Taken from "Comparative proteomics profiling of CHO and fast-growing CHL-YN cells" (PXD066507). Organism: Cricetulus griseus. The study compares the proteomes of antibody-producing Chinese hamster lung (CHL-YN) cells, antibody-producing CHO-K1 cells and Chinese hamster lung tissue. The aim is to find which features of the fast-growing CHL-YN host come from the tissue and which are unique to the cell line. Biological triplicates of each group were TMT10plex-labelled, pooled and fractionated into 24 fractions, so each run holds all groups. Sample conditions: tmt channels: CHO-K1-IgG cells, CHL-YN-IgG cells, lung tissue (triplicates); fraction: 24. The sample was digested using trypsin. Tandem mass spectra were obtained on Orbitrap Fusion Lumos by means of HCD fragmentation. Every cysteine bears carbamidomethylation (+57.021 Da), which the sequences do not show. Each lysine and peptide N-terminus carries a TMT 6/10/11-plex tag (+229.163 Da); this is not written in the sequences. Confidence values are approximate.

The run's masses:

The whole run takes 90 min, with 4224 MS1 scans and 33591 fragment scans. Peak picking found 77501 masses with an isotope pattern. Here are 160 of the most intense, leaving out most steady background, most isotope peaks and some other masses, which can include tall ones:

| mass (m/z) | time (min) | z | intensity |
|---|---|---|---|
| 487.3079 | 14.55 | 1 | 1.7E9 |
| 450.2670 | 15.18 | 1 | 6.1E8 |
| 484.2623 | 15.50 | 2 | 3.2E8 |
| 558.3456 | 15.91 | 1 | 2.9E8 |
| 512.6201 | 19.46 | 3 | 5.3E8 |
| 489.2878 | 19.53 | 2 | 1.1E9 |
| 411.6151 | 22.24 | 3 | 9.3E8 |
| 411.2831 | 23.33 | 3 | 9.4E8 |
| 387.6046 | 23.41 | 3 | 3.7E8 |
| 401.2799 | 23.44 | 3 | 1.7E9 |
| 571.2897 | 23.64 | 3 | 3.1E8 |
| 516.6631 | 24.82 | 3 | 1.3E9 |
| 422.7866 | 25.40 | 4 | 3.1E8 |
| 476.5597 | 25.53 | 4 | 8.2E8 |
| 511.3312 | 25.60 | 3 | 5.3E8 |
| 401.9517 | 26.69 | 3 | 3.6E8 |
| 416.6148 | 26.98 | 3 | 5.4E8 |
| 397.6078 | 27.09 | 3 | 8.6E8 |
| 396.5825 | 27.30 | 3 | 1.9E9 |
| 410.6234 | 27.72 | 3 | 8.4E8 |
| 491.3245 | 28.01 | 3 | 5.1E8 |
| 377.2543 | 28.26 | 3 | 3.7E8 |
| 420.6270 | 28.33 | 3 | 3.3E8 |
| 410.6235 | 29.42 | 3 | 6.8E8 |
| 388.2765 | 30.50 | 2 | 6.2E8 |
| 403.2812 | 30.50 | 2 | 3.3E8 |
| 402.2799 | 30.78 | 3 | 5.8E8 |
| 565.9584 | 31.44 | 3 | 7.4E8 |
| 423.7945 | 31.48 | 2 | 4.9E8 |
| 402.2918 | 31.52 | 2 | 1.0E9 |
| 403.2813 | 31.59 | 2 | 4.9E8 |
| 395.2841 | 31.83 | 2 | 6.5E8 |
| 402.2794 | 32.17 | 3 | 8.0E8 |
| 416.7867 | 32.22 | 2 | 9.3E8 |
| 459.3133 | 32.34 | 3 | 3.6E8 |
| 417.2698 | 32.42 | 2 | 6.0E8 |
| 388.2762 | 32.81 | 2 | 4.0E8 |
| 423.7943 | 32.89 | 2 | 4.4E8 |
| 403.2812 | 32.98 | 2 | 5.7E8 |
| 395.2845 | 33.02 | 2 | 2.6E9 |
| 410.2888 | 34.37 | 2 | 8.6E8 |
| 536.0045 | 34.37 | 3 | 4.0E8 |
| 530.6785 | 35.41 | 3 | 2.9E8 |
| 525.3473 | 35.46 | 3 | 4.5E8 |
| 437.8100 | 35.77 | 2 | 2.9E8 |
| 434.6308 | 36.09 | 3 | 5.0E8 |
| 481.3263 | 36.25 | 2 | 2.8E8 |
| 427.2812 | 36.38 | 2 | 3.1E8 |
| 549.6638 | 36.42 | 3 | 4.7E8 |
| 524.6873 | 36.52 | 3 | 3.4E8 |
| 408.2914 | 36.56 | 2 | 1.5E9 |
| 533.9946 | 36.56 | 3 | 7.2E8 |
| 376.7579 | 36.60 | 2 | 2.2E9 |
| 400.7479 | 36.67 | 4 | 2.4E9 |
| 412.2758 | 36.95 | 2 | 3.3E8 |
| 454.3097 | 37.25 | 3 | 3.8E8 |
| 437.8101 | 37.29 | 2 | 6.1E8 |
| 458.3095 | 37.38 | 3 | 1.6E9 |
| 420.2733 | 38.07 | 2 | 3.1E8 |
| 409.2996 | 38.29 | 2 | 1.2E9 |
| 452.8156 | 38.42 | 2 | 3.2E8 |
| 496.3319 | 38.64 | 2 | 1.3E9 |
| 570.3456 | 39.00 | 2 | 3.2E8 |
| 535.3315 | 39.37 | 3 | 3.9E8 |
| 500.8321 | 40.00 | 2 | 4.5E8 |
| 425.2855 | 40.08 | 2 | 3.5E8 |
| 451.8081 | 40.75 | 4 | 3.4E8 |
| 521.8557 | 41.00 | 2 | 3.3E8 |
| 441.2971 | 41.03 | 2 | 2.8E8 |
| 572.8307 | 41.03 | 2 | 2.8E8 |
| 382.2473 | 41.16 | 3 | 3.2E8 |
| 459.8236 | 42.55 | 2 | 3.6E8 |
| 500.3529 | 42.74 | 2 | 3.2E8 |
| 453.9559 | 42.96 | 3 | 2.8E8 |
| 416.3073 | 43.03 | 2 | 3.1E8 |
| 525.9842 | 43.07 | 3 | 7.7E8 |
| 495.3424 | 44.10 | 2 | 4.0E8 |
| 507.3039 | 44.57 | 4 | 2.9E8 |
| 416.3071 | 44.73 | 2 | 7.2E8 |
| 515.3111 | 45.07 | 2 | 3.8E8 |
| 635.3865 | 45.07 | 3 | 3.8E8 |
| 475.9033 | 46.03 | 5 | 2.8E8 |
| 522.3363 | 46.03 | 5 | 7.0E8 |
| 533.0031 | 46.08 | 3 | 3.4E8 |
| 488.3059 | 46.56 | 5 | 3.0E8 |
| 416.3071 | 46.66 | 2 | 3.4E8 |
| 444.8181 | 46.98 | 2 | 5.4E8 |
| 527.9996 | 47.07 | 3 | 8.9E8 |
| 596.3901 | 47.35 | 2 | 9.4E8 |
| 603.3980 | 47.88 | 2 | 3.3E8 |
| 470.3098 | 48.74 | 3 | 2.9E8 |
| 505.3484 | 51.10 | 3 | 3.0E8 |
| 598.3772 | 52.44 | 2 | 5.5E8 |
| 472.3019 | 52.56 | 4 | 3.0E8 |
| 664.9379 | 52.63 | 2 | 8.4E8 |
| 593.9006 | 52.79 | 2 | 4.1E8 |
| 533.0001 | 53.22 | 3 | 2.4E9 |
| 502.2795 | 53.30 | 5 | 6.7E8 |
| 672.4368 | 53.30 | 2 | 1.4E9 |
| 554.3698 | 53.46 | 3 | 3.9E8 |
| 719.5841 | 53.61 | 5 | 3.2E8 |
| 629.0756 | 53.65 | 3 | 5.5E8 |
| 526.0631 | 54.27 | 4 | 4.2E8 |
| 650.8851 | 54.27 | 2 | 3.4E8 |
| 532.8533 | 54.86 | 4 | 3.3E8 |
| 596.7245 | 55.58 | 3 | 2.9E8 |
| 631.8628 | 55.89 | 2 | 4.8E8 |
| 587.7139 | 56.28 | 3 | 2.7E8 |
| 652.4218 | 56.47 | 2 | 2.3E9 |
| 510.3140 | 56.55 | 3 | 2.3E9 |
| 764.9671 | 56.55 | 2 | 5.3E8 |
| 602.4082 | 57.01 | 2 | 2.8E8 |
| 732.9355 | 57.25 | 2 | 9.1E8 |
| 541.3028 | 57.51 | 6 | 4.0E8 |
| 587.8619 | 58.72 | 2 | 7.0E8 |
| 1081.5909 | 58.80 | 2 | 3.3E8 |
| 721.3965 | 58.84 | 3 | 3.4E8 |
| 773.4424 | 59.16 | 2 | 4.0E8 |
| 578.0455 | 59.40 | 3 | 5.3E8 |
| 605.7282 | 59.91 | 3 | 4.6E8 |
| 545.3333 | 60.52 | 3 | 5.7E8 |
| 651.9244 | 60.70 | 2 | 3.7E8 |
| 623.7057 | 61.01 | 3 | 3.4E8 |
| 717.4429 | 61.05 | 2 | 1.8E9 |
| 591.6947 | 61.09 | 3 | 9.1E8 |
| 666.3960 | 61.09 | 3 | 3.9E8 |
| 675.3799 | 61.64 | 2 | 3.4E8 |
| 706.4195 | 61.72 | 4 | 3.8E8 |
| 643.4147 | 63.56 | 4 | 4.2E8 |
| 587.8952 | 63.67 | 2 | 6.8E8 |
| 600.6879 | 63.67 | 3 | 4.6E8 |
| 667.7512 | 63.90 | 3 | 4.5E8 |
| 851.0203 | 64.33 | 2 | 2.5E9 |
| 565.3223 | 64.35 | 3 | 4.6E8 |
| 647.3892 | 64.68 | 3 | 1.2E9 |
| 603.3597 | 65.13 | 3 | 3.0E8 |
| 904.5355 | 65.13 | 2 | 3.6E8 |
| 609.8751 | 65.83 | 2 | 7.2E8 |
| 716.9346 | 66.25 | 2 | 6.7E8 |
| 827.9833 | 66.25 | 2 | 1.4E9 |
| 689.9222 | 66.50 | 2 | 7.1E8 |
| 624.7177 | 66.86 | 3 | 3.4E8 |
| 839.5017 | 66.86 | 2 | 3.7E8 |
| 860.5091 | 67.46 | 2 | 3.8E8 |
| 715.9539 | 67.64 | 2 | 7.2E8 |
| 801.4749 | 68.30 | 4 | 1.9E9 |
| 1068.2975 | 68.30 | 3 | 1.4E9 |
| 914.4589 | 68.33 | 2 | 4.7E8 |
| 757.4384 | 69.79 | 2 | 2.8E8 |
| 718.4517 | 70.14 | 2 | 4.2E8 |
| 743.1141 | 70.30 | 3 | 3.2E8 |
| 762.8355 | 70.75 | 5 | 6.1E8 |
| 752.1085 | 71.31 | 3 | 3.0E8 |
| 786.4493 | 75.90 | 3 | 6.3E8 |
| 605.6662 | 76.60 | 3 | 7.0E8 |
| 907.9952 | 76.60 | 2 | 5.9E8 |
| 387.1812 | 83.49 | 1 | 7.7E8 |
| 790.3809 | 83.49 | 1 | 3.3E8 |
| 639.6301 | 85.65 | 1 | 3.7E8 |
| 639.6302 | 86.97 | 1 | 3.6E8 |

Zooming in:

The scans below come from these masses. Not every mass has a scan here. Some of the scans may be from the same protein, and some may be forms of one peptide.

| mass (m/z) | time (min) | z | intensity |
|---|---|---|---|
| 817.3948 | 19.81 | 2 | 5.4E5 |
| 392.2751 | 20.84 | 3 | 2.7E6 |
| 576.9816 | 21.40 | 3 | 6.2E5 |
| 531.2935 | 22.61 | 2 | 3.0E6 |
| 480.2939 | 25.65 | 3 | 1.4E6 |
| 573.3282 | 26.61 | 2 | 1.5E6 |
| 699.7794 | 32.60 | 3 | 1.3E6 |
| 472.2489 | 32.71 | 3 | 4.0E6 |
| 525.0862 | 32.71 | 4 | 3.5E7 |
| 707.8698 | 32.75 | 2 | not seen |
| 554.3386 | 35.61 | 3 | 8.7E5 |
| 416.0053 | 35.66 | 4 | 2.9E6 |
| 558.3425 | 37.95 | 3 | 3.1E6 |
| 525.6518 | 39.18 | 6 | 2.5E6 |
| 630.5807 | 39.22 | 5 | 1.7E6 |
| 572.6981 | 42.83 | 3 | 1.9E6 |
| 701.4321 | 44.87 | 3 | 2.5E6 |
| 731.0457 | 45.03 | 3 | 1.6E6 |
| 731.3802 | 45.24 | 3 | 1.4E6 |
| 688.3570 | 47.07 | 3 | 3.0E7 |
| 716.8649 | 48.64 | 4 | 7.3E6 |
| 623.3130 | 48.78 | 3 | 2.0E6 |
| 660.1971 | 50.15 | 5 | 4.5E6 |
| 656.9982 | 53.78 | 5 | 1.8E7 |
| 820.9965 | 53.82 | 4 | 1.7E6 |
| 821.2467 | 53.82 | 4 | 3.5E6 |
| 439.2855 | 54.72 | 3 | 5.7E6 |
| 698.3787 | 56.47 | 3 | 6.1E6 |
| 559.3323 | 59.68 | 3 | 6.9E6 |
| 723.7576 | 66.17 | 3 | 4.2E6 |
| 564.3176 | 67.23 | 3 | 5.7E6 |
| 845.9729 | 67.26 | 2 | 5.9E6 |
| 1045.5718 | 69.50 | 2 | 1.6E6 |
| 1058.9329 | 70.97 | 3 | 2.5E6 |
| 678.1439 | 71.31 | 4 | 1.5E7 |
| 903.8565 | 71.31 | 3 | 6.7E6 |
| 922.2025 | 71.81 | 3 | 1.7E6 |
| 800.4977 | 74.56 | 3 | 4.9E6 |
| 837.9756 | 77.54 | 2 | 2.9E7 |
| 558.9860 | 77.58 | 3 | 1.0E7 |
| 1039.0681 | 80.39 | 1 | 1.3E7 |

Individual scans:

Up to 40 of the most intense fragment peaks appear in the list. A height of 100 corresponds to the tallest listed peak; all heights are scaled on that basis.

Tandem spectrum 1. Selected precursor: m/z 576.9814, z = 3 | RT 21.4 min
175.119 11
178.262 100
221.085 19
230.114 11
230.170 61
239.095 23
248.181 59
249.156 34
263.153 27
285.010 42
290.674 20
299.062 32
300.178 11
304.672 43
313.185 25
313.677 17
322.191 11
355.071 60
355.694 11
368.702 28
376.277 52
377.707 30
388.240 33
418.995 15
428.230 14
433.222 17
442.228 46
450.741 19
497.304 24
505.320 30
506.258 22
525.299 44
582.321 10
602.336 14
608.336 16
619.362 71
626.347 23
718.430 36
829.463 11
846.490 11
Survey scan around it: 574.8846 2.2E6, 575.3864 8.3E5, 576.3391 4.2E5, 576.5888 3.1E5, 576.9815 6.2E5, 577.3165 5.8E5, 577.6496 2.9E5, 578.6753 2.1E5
Ions assigned:
y1	376.277
y2	505.320
y3	619.362
y4	718.430
y5	846.490
b2	388.240
b3	525.299
b3++	263.153
b4	626.347
b4++	313.677
b5++	377.707
b6++	442.228
b7++	506.258
y3-NH3	602.336
y5-NH3	829.463
b4-H2O	608.336
b4-H2O++	304.672
b5-H2O++	368.702
b6-H2O++	433.222
a3	497.304
internal TQ	230.114
cleaved tag	230.170
Peptide: ASHTQEQVNEK 99%

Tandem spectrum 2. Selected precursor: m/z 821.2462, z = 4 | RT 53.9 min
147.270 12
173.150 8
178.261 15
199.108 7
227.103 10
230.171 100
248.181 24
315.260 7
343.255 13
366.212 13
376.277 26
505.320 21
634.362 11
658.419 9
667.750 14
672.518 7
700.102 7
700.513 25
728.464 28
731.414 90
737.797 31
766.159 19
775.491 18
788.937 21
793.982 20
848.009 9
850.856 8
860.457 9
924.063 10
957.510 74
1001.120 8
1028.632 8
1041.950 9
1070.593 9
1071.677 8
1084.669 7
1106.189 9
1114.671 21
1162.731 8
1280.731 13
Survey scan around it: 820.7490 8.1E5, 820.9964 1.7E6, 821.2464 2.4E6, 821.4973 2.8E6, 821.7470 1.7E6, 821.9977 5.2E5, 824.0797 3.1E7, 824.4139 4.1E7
Ions assigned:
y1	376.277
y2	505.320
y3	634.362
y4	731.414
y4++	366.212
y5	860.457
y6	957.510
y7	1070.593
y9	1280.731
y11++	848.009
b1	343.255
b2	700.513
b6	1114.671
b8++	793.982
b10++	1001.120
b10+++	667.750
b11+++	700.102
b12++	1106.189
b12+++	737.797
b13++	1162.731
b13+++	775.491
b15+++	850.856
a1	315.260
a2	672.518
internal PE-CO	199.108
internal PE	227.103
cleaved tag	230.171
Peptide: LKPAMDKDGKPLLPEPEEK with an M+1 precursor 99%

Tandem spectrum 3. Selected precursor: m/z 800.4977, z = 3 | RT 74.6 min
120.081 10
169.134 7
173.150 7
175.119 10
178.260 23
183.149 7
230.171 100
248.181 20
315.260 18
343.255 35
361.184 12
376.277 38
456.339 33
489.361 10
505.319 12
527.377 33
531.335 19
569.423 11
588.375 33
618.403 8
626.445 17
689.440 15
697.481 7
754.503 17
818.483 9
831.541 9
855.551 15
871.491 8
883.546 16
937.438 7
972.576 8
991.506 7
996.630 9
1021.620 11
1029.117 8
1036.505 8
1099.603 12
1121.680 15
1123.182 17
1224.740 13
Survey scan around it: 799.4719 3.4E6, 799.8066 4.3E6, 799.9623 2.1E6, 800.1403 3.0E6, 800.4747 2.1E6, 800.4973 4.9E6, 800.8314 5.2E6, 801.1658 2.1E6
Ions assigned:
y1	376.277
y2	505.319
y3	618.403
y4	689.440
y5	818.483
y6++	588.375
y13++	972.576
y14++	1029.117
b1	343.255
b2	456.339
b3	527.377
b4	626.445
b5	754.503
b6	883.546
b7	996.630
b9	1224.740
a1	315.260
a6	855.551
cleaved tag	230.171
Peptide: LLAVQELLDKEALEK 99%

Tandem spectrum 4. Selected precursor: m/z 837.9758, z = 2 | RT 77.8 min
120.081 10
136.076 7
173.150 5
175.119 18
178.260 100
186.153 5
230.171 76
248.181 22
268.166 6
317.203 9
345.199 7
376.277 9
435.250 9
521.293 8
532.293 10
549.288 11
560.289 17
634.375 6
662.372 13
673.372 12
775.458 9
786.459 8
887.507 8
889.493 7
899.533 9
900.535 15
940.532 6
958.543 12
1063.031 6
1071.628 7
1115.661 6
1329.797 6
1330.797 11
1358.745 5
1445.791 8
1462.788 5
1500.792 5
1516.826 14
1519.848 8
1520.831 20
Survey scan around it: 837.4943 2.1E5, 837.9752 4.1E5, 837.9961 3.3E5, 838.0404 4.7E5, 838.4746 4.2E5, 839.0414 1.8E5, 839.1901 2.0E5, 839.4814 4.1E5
Ions assigned:
y1	175.119
y8	889.493
y10	1115.661
y12	1358.745
b1	317.203
b3	560.289
b4	673.372
b5	786.459
b6	887.507
b7	958.543
b8	1071.628
b7-H2O	940.532
a3	532.293
cleaved tag	230.171
Peptide: SNEILTAIIQGMR 99%

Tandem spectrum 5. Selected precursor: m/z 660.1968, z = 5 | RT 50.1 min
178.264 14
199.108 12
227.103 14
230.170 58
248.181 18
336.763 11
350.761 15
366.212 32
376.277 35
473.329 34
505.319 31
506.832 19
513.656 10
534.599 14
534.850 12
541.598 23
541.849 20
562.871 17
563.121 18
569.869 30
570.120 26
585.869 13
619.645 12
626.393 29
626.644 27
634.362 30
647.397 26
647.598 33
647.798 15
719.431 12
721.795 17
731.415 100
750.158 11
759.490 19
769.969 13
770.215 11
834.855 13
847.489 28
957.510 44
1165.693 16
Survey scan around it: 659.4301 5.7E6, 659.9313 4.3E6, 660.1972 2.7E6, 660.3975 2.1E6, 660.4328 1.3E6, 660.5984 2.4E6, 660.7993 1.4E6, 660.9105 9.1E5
Ions assigned:
y1	376.277
y2	505.319
y3	634.362
y4	731.415
y4++	366.212
y6	957.510
b2++	350.761
precursor-CH4SO^5	647.397
cleaved tag	230.170
precursor-CH4SO^5 13C	647.598
precursor-CH4SO^5 13C2	647.798
Peptide: LKPAM[Oxidation]DKDGKPLLPEPEEK 90%

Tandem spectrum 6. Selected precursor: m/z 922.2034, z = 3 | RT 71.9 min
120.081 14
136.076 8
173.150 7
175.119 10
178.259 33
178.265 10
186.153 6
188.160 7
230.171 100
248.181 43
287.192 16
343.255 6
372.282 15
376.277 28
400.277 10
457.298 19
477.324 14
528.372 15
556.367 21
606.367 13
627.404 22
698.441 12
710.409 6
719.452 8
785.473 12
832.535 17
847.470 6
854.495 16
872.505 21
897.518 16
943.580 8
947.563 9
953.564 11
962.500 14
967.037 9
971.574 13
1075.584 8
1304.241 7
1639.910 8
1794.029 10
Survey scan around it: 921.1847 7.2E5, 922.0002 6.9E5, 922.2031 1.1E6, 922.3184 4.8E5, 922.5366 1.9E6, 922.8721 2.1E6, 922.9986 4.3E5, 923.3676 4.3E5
Ions assigned:
y1	376.277
y2	477.324
y3	606.367
y4	719.452
y5	832.535
y6	947.563
y11	1794.029
y11++	897.518
b1	287.192
b2	400.277
b3	457.298
b4	556.367
b5	627.404
b6	698.441
b7	785.473
b8	872.505
b9	971.574
b15++	967.037
b8-H2O	854.495
b9-H2O	953.564
a2	372.282
a4	528.372
a9	943.580
internal PMNFK	847.470
internal PMNFKD	962.500
imm F	120.081
cleaved tag	230.171
Peptide: GIGVAASSVPMNFKDLIETK 99%

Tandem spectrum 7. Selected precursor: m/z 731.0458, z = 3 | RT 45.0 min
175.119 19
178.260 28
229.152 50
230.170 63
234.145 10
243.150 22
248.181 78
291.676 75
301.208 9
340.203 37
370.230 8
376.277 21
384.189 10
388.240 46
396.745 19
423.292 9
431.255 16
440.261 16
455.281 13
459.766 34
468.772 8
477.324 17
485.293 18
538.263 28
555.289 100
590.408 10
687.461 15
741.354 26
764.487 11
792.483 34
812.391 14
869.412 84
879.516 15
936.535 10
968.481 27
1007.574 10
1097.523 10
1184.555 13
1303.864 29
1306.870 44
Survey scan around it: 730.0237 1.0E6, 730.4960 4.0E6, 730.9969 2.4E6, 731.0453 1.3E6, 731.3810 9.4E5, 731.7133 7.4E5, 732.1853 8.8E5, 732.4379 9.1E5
Ions assigned:
y1	175.119
y5	555.289
y7	741.354
y8	812.391
y9	869.412
y10	968.481
y11	1097.523
y12	1184.555
b1	301.208
b2	388.240
b3	485.293
b6	792.483
b7	879.516
b8	936.535
b9	1007.574
y3-NH3	384.189
y5-NH3	538.263
b2-H2O	370.230
a6	764.487
cleaved tag	230.170
Peptide: ASPPPLSGASEVGAGEPGPER 99%

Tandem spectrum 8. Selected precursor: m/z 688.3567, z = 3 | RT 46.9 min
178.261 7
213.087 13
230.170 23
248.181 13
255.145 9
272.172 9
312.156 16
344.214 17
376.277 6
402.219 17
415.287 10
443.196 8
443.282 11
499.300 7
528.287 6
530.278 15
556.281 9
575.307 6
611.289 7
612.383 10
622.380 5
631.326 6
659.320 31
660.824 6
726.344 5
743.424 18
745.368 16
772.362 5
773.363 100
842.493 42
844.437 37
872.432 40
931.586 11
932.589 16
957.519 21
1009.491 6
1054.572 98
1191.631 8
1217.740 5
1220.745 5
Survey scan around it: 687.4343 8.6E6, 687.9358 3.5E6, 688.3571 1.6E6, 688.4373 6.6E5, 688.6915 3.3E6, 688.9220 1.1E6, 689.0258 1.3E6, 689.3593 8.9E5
Ions assigned:
y2	272.172
y4	499.300
y5	612.383
y6	743.424
y7	842.493
y8	957.519
y9	1054.572
y10	1191.631
b2	402.219
b3	530.278
b4	659.320
b5	773.363
b6	872.432
b7	1009.491
b9++	611.289
b10++	660.824
b11++	726.344
y2-NH3	255.145
a4	631.326
a5	745.368
a6	844.437
internal PD	213.087
internal PDV	312.156
internal PDVM	443.196
internal PDVML	556.281
cleaved tag	230.170
Peptide: GDQENVHPDVMLVQPR 99%

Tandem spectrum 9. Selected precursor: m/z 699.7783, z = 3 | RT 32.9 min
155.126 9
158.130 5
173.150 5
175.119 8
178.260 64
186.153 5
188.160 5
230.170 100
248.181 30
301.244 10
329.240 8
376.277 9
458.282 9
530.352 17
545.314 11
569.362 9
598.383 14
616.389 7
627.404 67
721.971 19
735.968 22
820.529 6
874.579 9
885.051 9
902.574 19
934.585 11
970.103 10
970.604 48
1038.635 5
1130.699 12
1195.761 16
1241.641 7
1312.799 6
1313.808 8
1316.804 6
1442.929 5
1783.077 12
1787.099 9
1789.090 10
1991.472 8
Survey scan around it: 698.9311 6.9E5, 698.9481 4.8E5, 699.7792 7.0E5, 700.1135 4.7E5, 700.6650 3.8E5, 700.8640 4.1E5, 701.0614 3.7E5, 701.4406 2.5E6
Ions assigned:
y1	376.277
y3	530.352
y4	627.404
y7	1195.761
y7++	598.383
y9++	820.529
y10++	885.051
b1	329.240
b2	458.282
b3	545.314
b4	902.574
b7++	735.968
a1	301.244
a4	874.579
internal KPN	569.362
cleaved tag	230.170
Peptide: VESKPNKPPGK 99%

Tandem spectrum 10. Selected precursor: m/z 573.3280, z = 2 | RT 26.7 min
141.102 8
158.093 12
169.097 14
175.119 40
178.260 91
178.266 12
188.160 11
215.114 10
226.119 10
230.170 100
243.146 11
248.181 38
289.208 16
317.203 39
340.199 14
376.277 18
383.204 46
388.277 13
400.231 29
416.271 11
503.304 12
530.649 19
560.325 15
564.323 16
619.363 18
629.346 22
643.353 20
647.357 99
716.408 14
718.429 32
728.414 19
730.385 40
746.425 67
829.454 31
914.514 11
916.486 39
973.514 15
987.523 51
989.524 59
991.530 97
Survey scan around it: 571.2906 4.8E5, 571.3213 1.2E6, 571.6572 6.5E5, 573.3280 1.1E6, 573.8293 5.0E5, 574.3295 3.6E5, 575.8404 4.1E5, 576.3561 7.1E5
Ions assigned:
y1	175.119
y4	400.231
y7	643.353
y8	730.385
y9	829.454
b1	317.203
b2	416.271
b3	503.304
b4	560.325
b5	647.357
b6	746.425
b8	914.514
y1-NH3	158.093
y2-NH3	215.114
y4-NH3	383.204
b5-H2O	629.346
b6-H2O	728.414
a1	289.208
a2	388.277
a5	619.363
a6	718.429
precursor-H2O++	564.323
internal PA-CO	141.102
internal PA	169.097
internal PAG	226.119
cleaved tag	230.170
Peptide: SVSGSVPAGR 99%

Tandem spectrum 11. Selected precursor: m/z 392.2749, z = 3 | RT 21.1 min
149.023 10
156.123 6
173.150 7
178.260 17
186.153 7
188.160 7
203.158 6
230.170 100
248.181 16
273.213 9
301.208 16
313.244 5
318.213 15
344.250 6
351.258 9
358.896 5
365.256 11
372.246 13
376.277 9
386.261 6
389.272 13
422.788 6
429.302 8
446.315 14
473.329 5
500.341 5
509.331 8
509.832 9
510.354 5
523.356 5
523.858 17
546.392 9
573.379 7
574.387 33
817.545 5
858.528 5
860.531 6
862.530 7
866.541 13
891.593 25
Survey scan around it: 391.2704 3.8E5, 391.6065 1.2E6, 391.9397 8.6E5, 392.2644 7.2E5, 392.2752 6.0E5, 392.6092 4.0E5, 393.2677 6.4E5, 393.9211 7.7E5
Ions assigned: -
Peptide: no confident match

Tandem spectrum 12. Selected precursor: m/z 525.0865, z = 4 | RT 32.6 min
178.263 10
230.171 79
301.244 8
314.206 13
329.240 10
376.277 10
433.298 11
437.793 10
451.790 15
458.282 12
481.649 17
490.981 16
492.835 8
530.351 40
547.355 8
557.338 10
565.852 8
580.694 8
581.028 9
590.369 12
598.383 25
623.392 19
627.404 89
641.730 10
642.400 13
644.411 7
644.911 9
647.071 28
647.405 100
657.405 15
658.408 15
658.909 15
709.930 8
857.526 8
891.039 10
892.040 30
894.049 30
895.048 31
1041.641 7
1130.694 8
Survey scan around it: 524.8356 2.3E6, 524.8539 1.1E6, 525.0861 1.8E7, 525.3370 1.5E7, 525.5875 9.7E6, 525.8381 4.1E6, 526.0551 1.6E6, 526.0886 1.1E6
Same neutral mass as scan 9, at another charge and at about the same time. The peaks in common include scan 9's b1, b2, y1, y3, y4 and y7++.
Ions assigned:
y1	376.277
y2	433.298
y3	530.351
y4	627.404
y4++	314.206
y5++	492.835
y7++	598.383
y9+++	547.355
y10+++	590.369
b1	329.240
b2	458.282
b4++	451.790
b6++	557.338
b7+++	490.981
a1	301.244
cleaved tag	230.171
Peptide: VESKPNKPPGK 99%

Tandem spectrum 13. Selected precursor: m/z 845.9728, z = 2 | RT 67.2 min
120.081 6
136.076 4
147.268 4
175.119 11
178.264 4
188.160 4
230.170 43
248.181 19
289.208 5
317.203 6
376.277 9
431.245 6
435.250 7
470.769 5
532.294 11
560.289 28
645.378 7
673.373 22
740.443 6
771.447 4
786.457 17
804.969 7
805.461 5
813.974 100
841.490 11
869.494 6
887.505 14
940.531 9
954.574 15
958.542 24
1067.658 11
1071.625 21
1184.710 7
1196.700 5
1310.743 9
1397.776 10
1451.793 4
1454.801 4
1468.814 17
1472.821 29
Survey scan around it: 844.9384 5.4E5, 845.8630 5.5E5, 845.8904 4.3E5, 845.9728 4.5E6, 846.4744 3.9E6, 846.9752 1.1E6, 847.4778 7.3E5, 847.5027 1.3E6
Compared with scan 4, this peptide measures about 15.99 Da heavier. Recurring here: scan 4's b1, b3, b4, b5, b6, b7, b8 and y1.
Ions assigned:
y1	175.119
b1	317.203
b2	431.245
b3	560.289
b4	673.373
b5	786.457
b6	887.505
b7	958.542
b8	1071.625
b9	1184.710
y7-CH4SO	740.443
y8-CH4SO	841.490
y9-CH4SO	954.574
y10-CH4SO	1067.658
y11-CH4SO	1196.700
y12-CH4SO	1310.743
b6-H2O	869.494
b7-H2O	940.531
a1	289.208
a3	532.294
a4	645.378
precursor-CH4SO++	813.974
cleaved tag	230.170
Peptide: SNEILTAIIQGM[Oxidation]R 99%

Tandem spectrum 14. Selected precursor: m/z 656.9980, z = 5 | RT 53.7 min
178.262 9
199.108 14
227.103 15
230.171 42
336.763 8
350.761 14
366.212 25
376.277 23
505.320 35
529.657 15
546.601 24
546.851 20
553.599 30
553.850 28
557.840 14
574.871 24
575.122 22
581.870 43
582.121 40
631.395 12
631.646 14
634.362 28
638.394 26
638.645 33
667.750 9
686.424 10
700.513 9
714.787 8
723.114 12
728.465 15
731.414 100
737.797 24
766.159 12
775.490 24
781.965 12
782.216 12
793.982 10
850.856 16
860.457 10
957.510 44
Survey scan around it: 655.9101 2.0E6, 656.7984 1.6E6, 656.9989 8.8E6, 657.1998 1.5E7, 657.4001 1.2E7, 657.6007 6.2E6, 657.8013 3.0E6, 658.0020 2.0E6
Compared with scan 5, the neutral mass is about 15.99 Da lighter. Recurring here: scan 5's b2++, y1, y2, y3, y4, y4++ and y6.
Ions assigned:
y1	376.277
y2	505.320
y3	634.362
y4	731.414
y4++	366.212
y5	860.457
y6	957.510
b2	700.513
b2++	350.761
b6++	557.840
b8++	793.982
b8+++	529.657
b10+++	667.750
b12+++	737.797
b13+++	775.490
b15+++	850.856
internal PE-CO	199.108
internal PE	227.103
cleaved tag	230.171
Peptide: LKPAMDKDGKPLLPEPEEK 99%

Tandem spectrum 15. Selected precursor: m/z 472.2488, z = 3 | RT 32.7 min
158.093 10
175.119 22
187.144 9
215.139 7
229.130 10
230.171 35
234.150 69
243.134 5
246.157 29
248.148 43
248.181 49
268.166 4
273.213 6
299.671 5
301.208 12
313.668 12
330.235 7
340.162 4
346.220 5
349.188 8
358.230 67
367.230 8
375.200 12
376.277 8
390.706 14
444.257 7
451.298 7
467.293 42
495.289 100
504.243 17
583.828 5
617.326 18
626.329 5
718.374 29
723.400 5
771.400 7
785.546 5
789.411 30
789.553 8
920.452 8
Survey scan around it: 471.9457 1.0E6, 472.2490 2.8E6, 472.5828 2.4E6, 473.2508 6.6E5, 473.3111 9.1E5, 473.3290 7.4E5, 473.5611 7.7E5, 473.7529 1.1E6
Ions assigned:
y1	175.119
y2	246.157
y3	375.200
y4	504.243
y5	617.326
y6	718.374
y7	789.411
y8	920.452
b1	301.208
b2	358.230
b3	495.289
b3++	248.148
b4	626.329
b4++	313.668
b5++	349.188
y1-NH3	158.093
y2-NH3	229.130
y7-H2O	771.400
b6-H2O++	390.706
a1	273.213
a2	330.235
a3	467.293
internal TL-CO	187.144
internal TL	215.139
internal LE	243.134
cleaved tag	230.171
Peptide: AGHMATLEEAR 99%

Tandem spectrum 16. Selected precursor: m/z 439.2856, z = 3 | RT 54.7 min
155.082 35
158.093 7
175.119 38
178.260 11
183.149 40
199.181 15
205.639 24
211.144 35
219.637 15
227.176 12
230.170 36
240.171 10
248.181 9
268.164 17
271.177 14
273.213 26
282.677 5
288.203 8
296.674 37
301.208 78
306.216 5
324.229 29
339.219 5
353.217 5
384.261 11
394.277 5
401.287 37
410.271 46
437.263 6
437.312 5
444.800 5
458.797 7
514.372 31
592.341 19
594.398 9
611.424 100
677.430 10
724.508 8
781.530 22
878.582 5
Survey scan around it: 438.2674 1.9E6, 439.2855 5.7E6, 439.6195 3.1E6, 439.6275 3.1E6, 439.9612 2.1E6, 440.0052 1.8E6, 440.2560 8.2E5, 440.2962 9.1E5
Ions assigned:
y1	175.119
y2	288.203
y3	401.287
y4	514.372
y5	611.424
y5++	306.216
y6	724.508
y7	781.530
y8	878.582
y9+++	339.219
b1	301.208
b2++	219.637
b3++	268.164
b4	592.341
b4++	296.674
b5++	353.217
y1-NH3	158.093
y2-NH3	271.177
y3-NH3	384.261
y5-NH3	594.398
a1	273.213
a2	410.271
internal PG	155.082
internal LP-CO	183.149
internal IL-CO	199.181
internal LP	211.144
internal IL	227.176
internal LPI	324.229
internal LPIL	437.312
cleaved tag	230.170
Peptide: AHPGLPILIR 99%

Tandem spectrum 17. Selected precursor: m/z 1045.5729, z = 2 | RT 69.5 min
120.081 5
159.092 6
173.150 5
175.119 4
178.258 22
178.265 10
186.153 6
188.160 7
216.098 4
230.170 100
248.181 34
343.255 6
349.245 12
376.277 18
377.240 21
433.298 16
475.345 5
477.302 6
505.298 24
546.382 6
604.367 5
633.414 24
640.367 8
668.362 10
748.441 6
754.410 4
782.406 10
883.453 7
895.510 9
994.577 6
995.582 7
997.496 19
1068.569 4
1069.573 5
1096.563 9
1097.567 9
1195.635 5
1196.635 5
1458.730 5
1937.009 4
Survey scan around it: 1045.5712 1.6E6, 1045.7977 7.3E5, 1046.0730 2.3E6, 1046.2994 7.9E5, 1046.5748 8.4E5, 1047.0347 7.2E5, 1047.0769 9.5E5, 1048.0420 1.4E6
Ions assigned:
y1	376.277
y2	433.298
y3	546.382
y4	633.414
y5	748.441
y6	895.510
y7	994.577
b1	377.240
b2	505.298
b3	668.362
b4	782.406
b5	883.453
b6	997.496
b7	1096.563
b8	1195.635
a1	349.245
a2	477.302
a3	640.367
a4	754.410
a7	1068.569
internal NT	216.098
imm F	120.081
cleaved tag	230.170
y7 13C	995.582
a7 13C	1069.573
b7 13C	1097.567
b8 13C	1196.635
Peptide: FQYNTNVVFDSLGK 99%

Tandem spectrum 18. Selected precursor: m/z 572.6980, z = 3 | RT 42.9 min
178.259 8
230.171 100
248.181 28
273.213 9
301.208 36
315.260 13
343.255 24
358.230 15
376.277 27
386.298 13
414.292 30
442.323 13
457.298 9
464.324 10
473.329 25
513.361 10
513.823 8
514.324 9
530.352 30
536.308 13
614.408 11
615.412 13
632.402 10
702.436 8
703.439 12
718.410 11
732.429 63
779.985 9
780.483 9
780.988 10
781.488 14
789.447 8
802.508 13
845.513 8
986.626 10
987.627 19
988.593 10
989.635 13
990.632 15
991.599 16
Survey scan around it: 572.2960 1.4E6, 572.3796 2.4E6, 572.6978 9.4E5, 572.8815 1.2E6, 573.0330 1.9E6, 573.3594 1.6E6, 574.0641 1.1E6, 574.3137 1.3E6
Ions assigned:
y1	376.277
y2	473.329
y4++	464.324
b1	358.230
b2	457.298
b4	718.410
b5	789.447
cleaved tag	230.171
Peptide: QVFNAPKPK 90%

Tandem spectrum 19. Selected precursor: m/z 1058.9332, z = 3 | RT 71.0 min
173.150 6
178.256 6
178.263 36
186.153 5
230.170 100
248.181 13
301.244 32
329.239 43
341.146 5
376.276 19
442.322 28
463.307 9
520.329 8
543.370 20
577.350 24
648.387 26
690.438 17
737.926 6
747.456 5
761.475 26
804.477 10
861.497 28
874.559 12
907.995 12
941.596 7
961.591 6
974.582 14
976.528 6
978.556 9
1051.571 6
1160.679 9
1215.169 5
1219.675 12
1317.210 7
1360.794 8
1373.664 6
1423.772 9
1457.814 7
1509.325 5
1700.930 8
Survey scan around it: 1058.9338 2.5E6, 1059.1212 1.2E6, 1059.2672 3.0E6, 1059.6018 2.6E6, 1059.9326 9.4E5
Ions assigned:
y1	376.276
y2	463.307
y3	520.329
y4	577.350
y5	648.387
y6	747.456
y7	804.477
y8	861.497
y9	974.582
y11	1160.679
y13	1360.794
y16	1700.930
y18++	978.556
y26++	1423.772
b1	329.239
b2	442.322
b3	543.370
b4	690.438
b5	761.475
b6	874.559
b7	961.591
b9	1219.675
b11++	737.926
b14++	907.995
b17++	1051.571
b11-NH3	1457.814
a1	301.244
internal PQD	341.146
cleaved tag	230.170
Peptide: VLTFALSEEVRPQDTVSVIGGVAGGSK 99%

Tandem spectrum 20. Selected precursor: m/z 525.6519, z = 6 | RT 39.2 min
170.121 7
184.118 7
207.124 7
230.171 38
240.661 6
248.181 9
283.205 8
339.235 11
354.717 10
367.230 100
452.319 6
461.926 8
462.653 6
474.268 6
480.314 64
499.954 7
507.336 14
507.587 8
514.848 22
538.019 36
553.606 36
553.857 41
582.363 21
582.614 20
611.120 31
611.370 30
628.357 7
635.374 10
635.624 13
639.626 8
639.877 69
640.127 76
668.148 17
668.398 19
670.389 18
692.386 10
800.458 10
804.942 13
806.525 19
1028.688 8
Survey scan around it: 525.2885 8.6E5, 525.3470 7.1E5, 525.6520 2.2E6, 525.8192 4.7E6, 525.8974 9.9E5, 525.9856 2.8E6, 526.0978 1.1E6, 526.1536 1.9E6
Ions assigned:
y5	1028.688
y5++	514.848
y6+++	462.653
y8++	806.525
y8+++	538.019
b1	367.230
b1++	184.118
b2	480.314
b2++	240.661
b4++	354.717
a1	339.235
a2	452.319
cleaved tag	230.171
Peptide: HLLDDDGQGKPEKPPTKK 90%

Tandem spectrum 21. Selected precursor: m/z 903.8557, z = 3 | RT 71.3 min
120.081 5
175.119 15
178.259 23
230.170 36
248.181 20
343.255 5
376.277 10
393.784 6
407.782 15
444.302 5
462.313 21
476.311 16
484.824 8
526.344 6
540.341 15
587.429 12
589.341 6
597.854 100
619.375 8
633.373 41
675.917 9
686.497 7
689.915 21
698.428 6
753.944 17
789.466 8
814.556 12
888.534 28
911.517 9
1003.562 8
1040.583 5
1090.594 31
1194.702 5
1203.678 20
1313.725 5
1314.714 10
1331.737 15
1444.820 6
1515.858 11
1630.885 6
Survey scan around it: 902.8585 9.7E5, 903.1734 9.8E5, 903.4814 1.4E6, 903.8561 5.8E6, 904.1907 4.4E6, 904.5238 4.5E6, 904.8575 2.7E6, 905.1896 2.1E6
Ions assigned:
y1	175.119
y7	789.466
y8	888.534
y9	1003.562
y10	1090.594
y11	1203.678
y12	1331.737
y13	1444.820
y14	1515.858
y15	1630.885
b1	587.429
b2	686.497
b3	814.556
b3++	407.782
b4++	476.311
b5++	540.341
b6	1194.702
b6++	597.854
b7++	633.373
b8++	689.915
b9++	753.944
b12++	911.517
y12-H2O	1313.725
y12-NH3	1314.714
b6-NH3++	589.341
cleaved tag	230.170
Peptide: KVQHQDALQISDVVMASLLR 99%

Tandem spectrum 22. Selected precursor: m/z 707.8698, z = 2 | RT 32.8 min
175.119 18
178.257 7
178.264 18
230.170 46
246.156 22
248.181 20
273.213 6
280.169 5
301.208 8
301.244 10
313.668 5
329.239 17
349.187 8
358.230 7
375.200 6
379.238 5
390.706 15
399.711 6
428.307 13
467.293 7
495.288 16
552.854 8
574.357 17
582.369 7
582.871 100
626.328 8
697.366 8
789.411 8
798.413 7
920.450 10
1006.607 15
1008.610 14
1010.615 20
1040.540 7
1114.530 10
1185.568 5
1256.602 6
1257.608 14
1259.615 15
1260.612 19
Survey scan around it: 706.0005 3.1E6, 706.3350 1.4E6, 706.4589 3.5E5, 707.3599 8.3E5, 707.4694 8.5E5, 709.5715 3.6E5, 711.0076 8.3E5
Same neutral mass as scan 15, in a different charge state and at about the same time. The peaks in common include scan 15's b3, b4, b5++, y1, y2, y3, y7 and y8.
Ions assigned:
y1	175.119
y2	246.156
y3	375.200
y7	789.411
y8	920.450
y10	1114.530
b1	301.208
b2	358.230
b3	495.288
b4	626.328
b5	697.366
b5++	349.187
b6	798.413
b6++	399.711
b8	1040.540
b6-H2O++	390.706
a1	273.213
a3	467.293
cleaved tag	230.170
Peptide: AGHMATLEEAR 99%

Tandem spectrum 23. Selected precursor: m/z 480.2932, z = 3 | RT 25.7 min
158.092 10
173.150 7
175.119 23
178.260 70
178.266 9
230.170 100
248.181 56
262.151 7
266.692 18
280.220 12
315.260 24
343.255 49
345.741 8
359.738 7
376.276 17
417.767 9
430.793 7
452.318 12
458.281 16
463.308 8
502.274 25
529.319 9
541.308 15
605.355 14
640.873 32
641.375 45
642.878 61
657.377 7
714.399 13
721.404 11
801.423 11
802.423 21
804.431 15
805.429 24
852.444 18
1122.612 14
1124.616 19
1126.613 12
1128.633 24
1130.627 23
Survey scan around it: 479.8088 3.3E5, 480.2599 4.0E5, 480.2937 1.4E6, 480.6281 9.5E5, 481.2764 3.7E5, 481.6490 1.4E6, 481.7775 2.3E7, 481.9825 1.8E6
Ions assigned:
y1	376.276
y2	463.308
y5	721.404
y6	852.444
b2++	359.738
cleaved tag	230.170
Peptide: KMGSNSK 90%

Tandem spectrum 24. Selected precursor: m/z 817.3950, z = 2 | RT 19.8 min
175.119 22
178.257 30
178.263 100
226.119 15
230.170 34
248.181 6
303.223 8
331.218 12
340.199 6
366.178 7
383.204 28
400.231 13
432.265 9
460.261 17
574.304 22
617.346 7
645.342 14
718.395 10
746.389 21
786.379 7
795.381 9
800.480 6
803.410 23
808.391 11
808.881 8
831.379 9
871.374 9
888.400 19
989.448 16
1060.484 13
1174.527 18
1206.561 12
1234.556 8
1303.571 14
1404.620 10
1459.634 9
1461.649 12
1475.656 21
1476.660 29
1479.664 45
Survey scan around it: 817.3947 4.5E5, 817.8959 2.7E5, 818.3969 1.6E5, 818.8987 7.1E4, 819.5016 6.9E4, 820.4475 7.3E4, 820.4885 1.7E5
Ions assigned:
y1	175.119
y3	400.231
y7	831.379
y8	888.400
y9	989.448
y10	1060.484
y11	1174.527
y12	1303.571
b1	331.218
b2	460.261
b3	574.304
b4	645.342
b5	746.389
b6	803.410
b10	1234.556
y3-NH3	383.204
y8-NH3	871.374
b6-NH3	786.379
a1	303.223
a2	432.265
a4	617.346
a5	718.395
a10	1206.561
precursor-H2O++	808.391
precursor-NH3++	808.881
internal PQ	226.119
cleaved tag	230.170
Peptide: TENATGPSSCPQR 99%

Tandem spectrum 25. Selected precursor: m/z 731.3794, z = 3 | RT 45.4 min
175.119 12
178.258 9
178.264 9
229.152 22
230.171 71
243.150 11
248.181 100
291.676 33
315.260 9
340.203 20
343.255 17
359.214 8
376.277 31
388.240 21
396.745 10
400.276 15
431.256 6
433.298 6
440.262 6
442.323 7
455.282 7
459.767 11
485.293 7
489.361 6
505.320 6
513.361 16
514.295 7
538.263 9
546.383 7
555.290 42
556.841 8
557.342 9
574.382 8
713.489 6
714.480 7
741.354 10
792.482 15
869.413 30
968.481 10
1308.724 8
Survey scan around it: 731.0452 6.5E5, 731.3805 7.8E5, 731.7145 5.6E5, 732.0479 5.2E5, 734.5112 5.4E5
Ions assigned:
y1	175.119
y5	555.290
y7	741.354
y9	869.413
y10	968.481
b2	388.240
b3	485.293
b6	792.482
y5-NH3	538.263
cleaved tag	230.171
Peptide: ASPPPLSGASEVGAGEPGPER with an M+1 precursor 90%

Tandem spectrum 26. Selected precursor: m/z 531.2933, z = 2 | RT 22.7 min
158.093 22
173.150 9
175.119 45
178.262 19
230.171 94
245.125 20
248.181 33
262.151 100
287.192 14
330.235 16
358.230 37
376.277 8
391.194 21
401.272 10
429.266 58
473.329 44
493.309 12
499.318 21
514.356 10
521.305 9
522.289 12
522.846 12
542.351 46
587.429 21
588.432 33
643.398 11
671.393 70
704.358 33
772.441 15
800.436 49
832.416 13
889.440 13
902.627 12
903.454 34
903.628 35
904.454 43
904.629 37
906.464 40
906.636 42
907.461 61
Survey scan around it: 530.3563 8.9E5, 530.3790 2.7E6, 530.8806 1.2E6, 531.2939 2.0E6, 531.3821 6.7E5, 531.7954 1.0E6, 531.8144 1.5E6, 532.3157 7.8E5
Ions assigned:
y1	175.119
y2	262.151
y3	391.194
y6	704.358
b1	358.230
b2	429.266
b3	542.351
b4	671.393
b5	800.436
y1-NH3	158.093
y2-NH3	245.125
a1	330.235
a2	401.272
a3	514.356
a4	643.398
a5	772.441
precursor-H2O++	522.289
cleaved tag	230.171
Peptide: QAIEESR 90%; else QALEESR 5%
I/L variants: identical fragment masses.

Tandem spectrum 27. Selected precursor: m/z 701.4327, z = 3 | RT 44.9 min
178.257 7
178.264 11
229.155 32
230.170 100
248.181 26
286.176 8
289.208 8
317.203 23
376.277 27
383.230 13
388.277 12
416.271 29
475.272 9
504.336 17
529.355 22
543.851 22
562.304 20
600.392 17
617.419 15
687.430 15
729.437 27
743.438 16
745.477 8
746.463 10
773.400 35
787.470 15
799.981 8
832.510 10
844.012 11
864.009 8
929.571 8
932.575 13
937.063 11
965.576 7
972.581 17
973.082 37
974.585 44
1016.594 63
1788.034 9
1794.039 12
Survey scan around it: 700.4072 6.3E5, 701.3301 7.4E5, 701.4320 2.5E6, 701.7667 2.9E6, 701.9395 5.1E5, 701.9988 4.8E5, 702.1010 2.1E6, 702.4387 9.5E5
Ions assigned:
y1	376.277
y2	504.336
y3	617.419
y4	745.477
y5	832.510
y7	1016.594
y8++	687.430
y10++	787.470
y11++	844.012
b1	317.203
b2	416.271
b3	529.355
b4	600.392
b5	729.437
b6++	543.851
b10++	743.438
b11++	799.981
b12++	864.009
a1	289.208
a2	388.277
cleaved tag	230.170
Peptide: SVIAEKPSSQLQK 99%

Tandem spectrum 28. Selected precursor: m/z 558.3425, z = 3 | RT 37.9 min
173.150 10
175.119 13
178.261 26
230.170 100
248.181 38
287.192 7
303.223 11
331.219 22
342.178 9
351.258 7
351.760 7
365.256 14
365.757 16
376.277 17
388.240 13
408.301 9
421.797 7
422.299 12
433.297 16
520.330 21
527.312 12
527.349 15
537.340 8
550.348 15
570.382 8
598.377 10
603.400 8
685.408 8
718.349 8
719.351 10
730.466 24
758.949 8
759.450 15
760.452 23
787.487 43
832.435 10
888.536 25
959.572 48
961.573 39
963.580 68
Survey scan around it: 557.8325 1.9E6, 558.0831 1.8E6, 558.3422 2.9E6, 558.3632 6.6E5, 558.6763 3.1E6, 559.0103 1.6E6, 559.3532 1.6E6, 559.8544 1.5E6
Ions assigned:
y1	175.119
y7	718.349
b3++	365.256
b4++	421.797
y3-NH3	342.178
cleaved tag	230.170
Peptide: KAAILGSSQPSR 90%

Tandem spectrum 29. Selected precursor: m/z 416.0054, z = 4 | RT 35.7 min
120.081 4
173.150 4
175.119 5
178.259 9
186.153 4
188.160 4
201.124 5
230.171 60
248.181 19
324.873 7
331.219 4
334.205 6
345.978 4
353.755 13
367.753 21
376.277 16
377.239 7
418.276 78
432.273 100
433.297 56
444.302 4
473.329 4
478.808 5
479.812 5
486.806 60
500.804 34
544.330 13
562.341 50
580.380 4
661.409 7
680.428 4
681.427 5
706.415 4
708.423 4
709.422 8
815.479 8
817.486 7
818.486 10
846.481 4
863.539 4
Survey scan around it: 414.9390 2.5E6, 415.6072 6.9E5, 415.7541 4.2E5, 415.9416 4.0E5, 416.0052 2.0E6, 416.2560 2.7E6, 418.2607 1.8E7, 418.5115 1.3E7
Ions assigned:
y1	376.277
y2	433.297
y3	562.341
y4	661.409
b1	377.239
b2++	367.753
b3	863.539
b3++	432.273
b4++	500.804
b4+++	334.205
y3-H2O	544.330
imm F	120.081
cleaved tag	230.171
Peptide: FKEHVEGK 99%

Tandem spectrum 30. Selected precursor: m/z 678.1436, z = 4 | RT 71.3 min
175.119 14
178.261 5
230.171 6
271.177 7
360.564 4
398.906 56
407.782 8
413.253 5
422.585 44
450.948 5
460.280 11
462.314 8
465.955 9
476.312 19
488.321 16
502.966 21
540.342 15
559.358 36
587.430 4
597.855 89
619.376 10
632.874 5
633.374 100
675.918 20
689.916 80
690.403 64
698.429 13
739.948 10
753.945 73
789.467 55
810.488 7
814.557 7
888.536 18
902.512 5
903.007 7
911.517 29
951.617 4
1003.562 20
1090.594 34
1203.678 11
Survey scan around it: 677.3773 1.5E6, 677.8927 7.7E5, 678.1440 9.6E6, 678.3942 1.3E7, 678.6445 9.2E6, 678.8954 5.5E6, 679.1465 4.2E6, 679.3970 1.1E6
Same neutral mass as scan 21, at another charge and at about the same time. The peaks in common include scan 21's b9++, b12++, y1, y7, y8, y9, y10 and y11.
Ions assigned:
y1	175.119
y4	488.321
y5	559.358
y6	690.403
y7	789.467
y8	888.536
y9	1003.562
y10	1090.594
y11	1203.678
b1	587.430
b3	814.557
b3++	407.782
b4	951.617
b4++	476.312
b5++	540.342
b5+++	360.564
b6++	597.855
b6+++	398.906
b7++	633.374
b7+++	422.585
b8++	689.916
b8+++	460.280
b9++	753.945
b9+++	502.966
b10++	810.488
b12++	911.517
y2-NH3	271.177
b12-H2O++	902.512
b12-NH3++	903.007
cleaved tag	230.171
Peptide: KVQHQDALQISDVVMASLLR 99%

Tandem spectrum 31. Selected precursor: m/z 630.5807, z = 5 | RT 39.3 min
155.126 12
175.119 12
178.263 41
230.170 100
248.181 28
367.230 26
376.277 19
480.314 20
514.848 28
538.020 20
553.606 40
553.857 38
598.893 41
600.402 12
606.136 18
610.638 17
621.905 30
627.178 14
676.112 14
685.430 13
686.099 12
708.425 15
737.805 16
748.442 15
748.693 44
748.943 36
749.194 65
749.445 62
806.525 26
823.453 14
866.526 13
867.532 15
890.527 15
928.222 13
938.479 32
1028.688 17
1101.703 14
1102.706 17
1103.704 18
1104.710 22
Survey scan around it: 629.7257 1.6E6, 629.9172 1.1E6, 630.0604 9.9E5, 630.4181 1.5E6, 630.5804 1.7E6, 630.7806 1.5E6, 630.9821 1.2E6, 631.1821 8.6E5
The same neutral mass as scan 20, at another charge and at about the same time. The peaks in common include that scan's b1, b2, y5, y5++, y8++ and y8+++.
Ions assigned:
y1	376.277
y5	1028.688
y5++	514.848
y8++	806.525
y8+++	538.020
y10+++	676.112
y12+++	737.805
y16+++	890.527
y17+++	928.222
b1	367.230
b2	480.314
b4	708.425
b5	823.453
b6	938.479
precursor-NH3^5	627.178
cleaved tag	230.170
Peptide: HLLDDDGQGKPEKPPTKK 99%

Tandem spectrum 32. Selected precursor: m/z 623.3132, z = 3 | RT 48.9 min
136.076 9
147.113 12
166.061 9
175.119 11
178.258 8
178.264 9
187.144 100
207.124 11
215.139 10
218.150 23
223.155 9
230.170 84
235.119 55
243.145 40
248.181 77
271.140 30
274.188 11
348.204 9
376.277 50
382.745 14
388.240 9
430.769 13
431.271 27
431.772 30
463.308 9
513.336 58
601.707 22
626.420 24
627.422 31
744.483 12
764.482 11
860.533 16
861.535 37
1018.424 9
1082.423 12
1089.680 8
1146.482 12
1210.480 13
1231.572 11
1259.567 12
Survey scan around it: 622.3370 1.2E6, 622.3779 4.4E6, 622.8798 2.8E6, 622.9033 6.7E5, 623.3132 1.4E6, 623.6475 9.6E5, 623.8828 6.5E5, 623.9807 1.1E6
Ions assigned: -
Peptide: not identified

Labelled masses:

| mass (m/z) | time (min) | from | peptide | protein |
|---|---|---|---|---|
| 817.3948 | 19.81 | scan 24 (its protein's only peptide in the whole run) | TENATGPSSCPQR | Phf12 (rests on one peptide) |
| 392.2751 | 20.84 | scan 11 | unlabelled | - |
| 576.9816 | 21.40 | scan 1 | ASHTQEQVNEK | Cast |
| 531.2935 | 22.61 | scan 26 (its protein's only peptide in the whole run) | QAIEESR | Otud4 (rests on one peptide) |
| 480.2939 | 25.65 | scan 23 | KMGSNSK | Cast |
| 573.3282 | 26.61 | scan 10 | SVSGSVPAGR | Spty2d1 |
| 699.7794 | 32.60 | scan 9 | VESKPNKPPGK | Cast |
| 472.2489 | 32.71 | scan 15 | AGHMATLEEAR | Importin subunit beta-1 (A0A061HXH9) |
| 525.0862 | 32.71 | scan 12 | VESKPNKPPGK | Cast |
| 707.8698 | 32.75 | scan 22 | AGHMATLEEAR | Importin subunit beta-1 (A0A061HXH9) |
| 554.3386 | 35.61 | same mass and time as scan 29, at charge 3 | FKEHVEGK | Importin subunit beta-1 (A0A061HXH9) |
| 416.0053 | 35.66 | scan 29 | FKEHVEGK | Importin subunit beta-1 (A0A061HXH9) |
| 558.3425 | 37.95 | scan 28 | KAAILGSSQPSR | Cast |
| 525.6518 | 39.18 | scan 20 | HLLDDDGQGKPEKPPTKK | Cast |
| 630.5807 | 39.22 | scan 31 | HLLDDDGQGKPEKPPTKK | Cast |
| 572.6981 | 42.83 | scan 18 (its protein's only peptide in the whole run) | QVFNAPKPK | Alkbh6 (rests on one peptide) |
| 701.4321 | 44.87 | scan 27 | SVIAEKPSSQLQK | Eepd1 |
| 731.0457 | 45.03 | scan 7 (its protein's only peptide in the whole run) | ASPPPLSGASEVGAGEPGPER | Dpy19l1 (rests on one peptide) |
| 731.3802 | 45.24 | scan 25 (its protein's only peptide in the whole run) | ASPPPLSGASEVGAGEPGPER with an M+1 precursor | Dpy19l1 (rests on one peptide) |
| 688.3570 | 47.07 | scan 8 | GDQENVHPDVMLVQPR | Importin subunit beta-1 (A0A061HXH9) |
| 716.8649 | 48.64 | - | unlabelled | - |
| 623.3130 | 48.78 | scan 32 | unlabelled | - |
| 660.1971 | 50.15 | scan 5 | LKPAM[Oxidation]DKDGKPLLPEPEEK | Cast |
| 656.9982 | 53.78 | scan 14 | LKPAMDKDGKPLLPEPEEK | Cast |
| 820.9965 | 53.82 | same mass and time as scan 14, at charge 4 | LKPAMDKDGKPLLPEPEEK | Cast |
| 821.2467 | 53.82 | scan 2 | LKPAMDKDGKPLLPEPEEK with an M+1 precursor | Cast |
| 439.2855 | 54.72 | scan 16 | AHPGLPILIR | Ndufa2 |
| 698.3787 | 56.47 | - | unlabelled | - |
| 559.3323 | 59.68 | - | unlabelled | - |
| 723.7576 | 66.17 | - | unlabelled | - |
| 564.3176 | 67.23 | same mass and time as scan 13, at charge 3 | SNEILTAIIQGM[Oxidation]R | Importin subunit beta-1 (A0A061HXH9) |
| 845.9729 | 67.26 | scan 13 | SNEILTAIIQGM[Oxidation]R | Importin subunit beta-1 (A0A061HXH9) |
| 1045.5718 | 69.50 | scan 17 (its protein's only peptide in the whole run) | FQYNTNVVFDSLGK | Vnn1 (rests on one peptide) |
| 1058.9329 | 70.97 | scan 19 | VLTFALSEEVRPQDTVSVIGGVAGGSK | Importin subunit beta-1 (A0A061HXH9) |
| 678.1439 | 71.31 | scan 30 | KVQHQDALQISDVVMASLLR | Importin subunit beta-1 (A0A061HXH9) |
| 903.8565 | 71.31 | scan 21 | KVQHQDALQISDVVMASLLR | Importin subunit beta-1 (A0A061HXH9) |
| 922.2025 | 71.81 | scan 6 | GIGVAASSVPMNFKDLIETK | Tfip11 |
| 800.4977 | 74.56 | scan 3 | LLAVQELLDKEALEK | Eepd1 |
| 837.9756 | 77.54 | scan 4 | SNEILTAIIQGMR | Importin subunit beta-1 (A0A061HXH9) |
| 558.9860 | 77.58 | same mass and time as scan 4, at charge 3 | SNEILTAIIQGMR | Importin subunit beta-1 (A0A061HXH9) |
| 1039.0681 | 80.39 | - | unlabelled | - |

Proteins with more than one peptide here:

- Scans 1, 2, 5, 9, 12, 14, 20, 23, 28 and 31: 6 peptides of Calpastatin (Cast, A0A9J7FIS5). These scans cover residues 20-30, 48-59, 224-234, 424-442, 702-719 and 757-763 of its 791 residues.
- Scans 3 and 27: 2 peptides of Endonuclease/exonuclease/phosphatase family domain-containing protein 1 (Eepd1, G3HTJ3). These scans cover residues 296-310 and 335-347 of its 569 residues.
- Scans 4, 8, 13, 15, 19, 21, 22, 29 and 30: 6 peptides of Importin subunit beta-1 (H671_7g18578, A0A061HXH9). These scans cover residues 629-639, 642-649, 708-734, 919-931, 1343-1362 and 1527-1542 of its 1580 residues.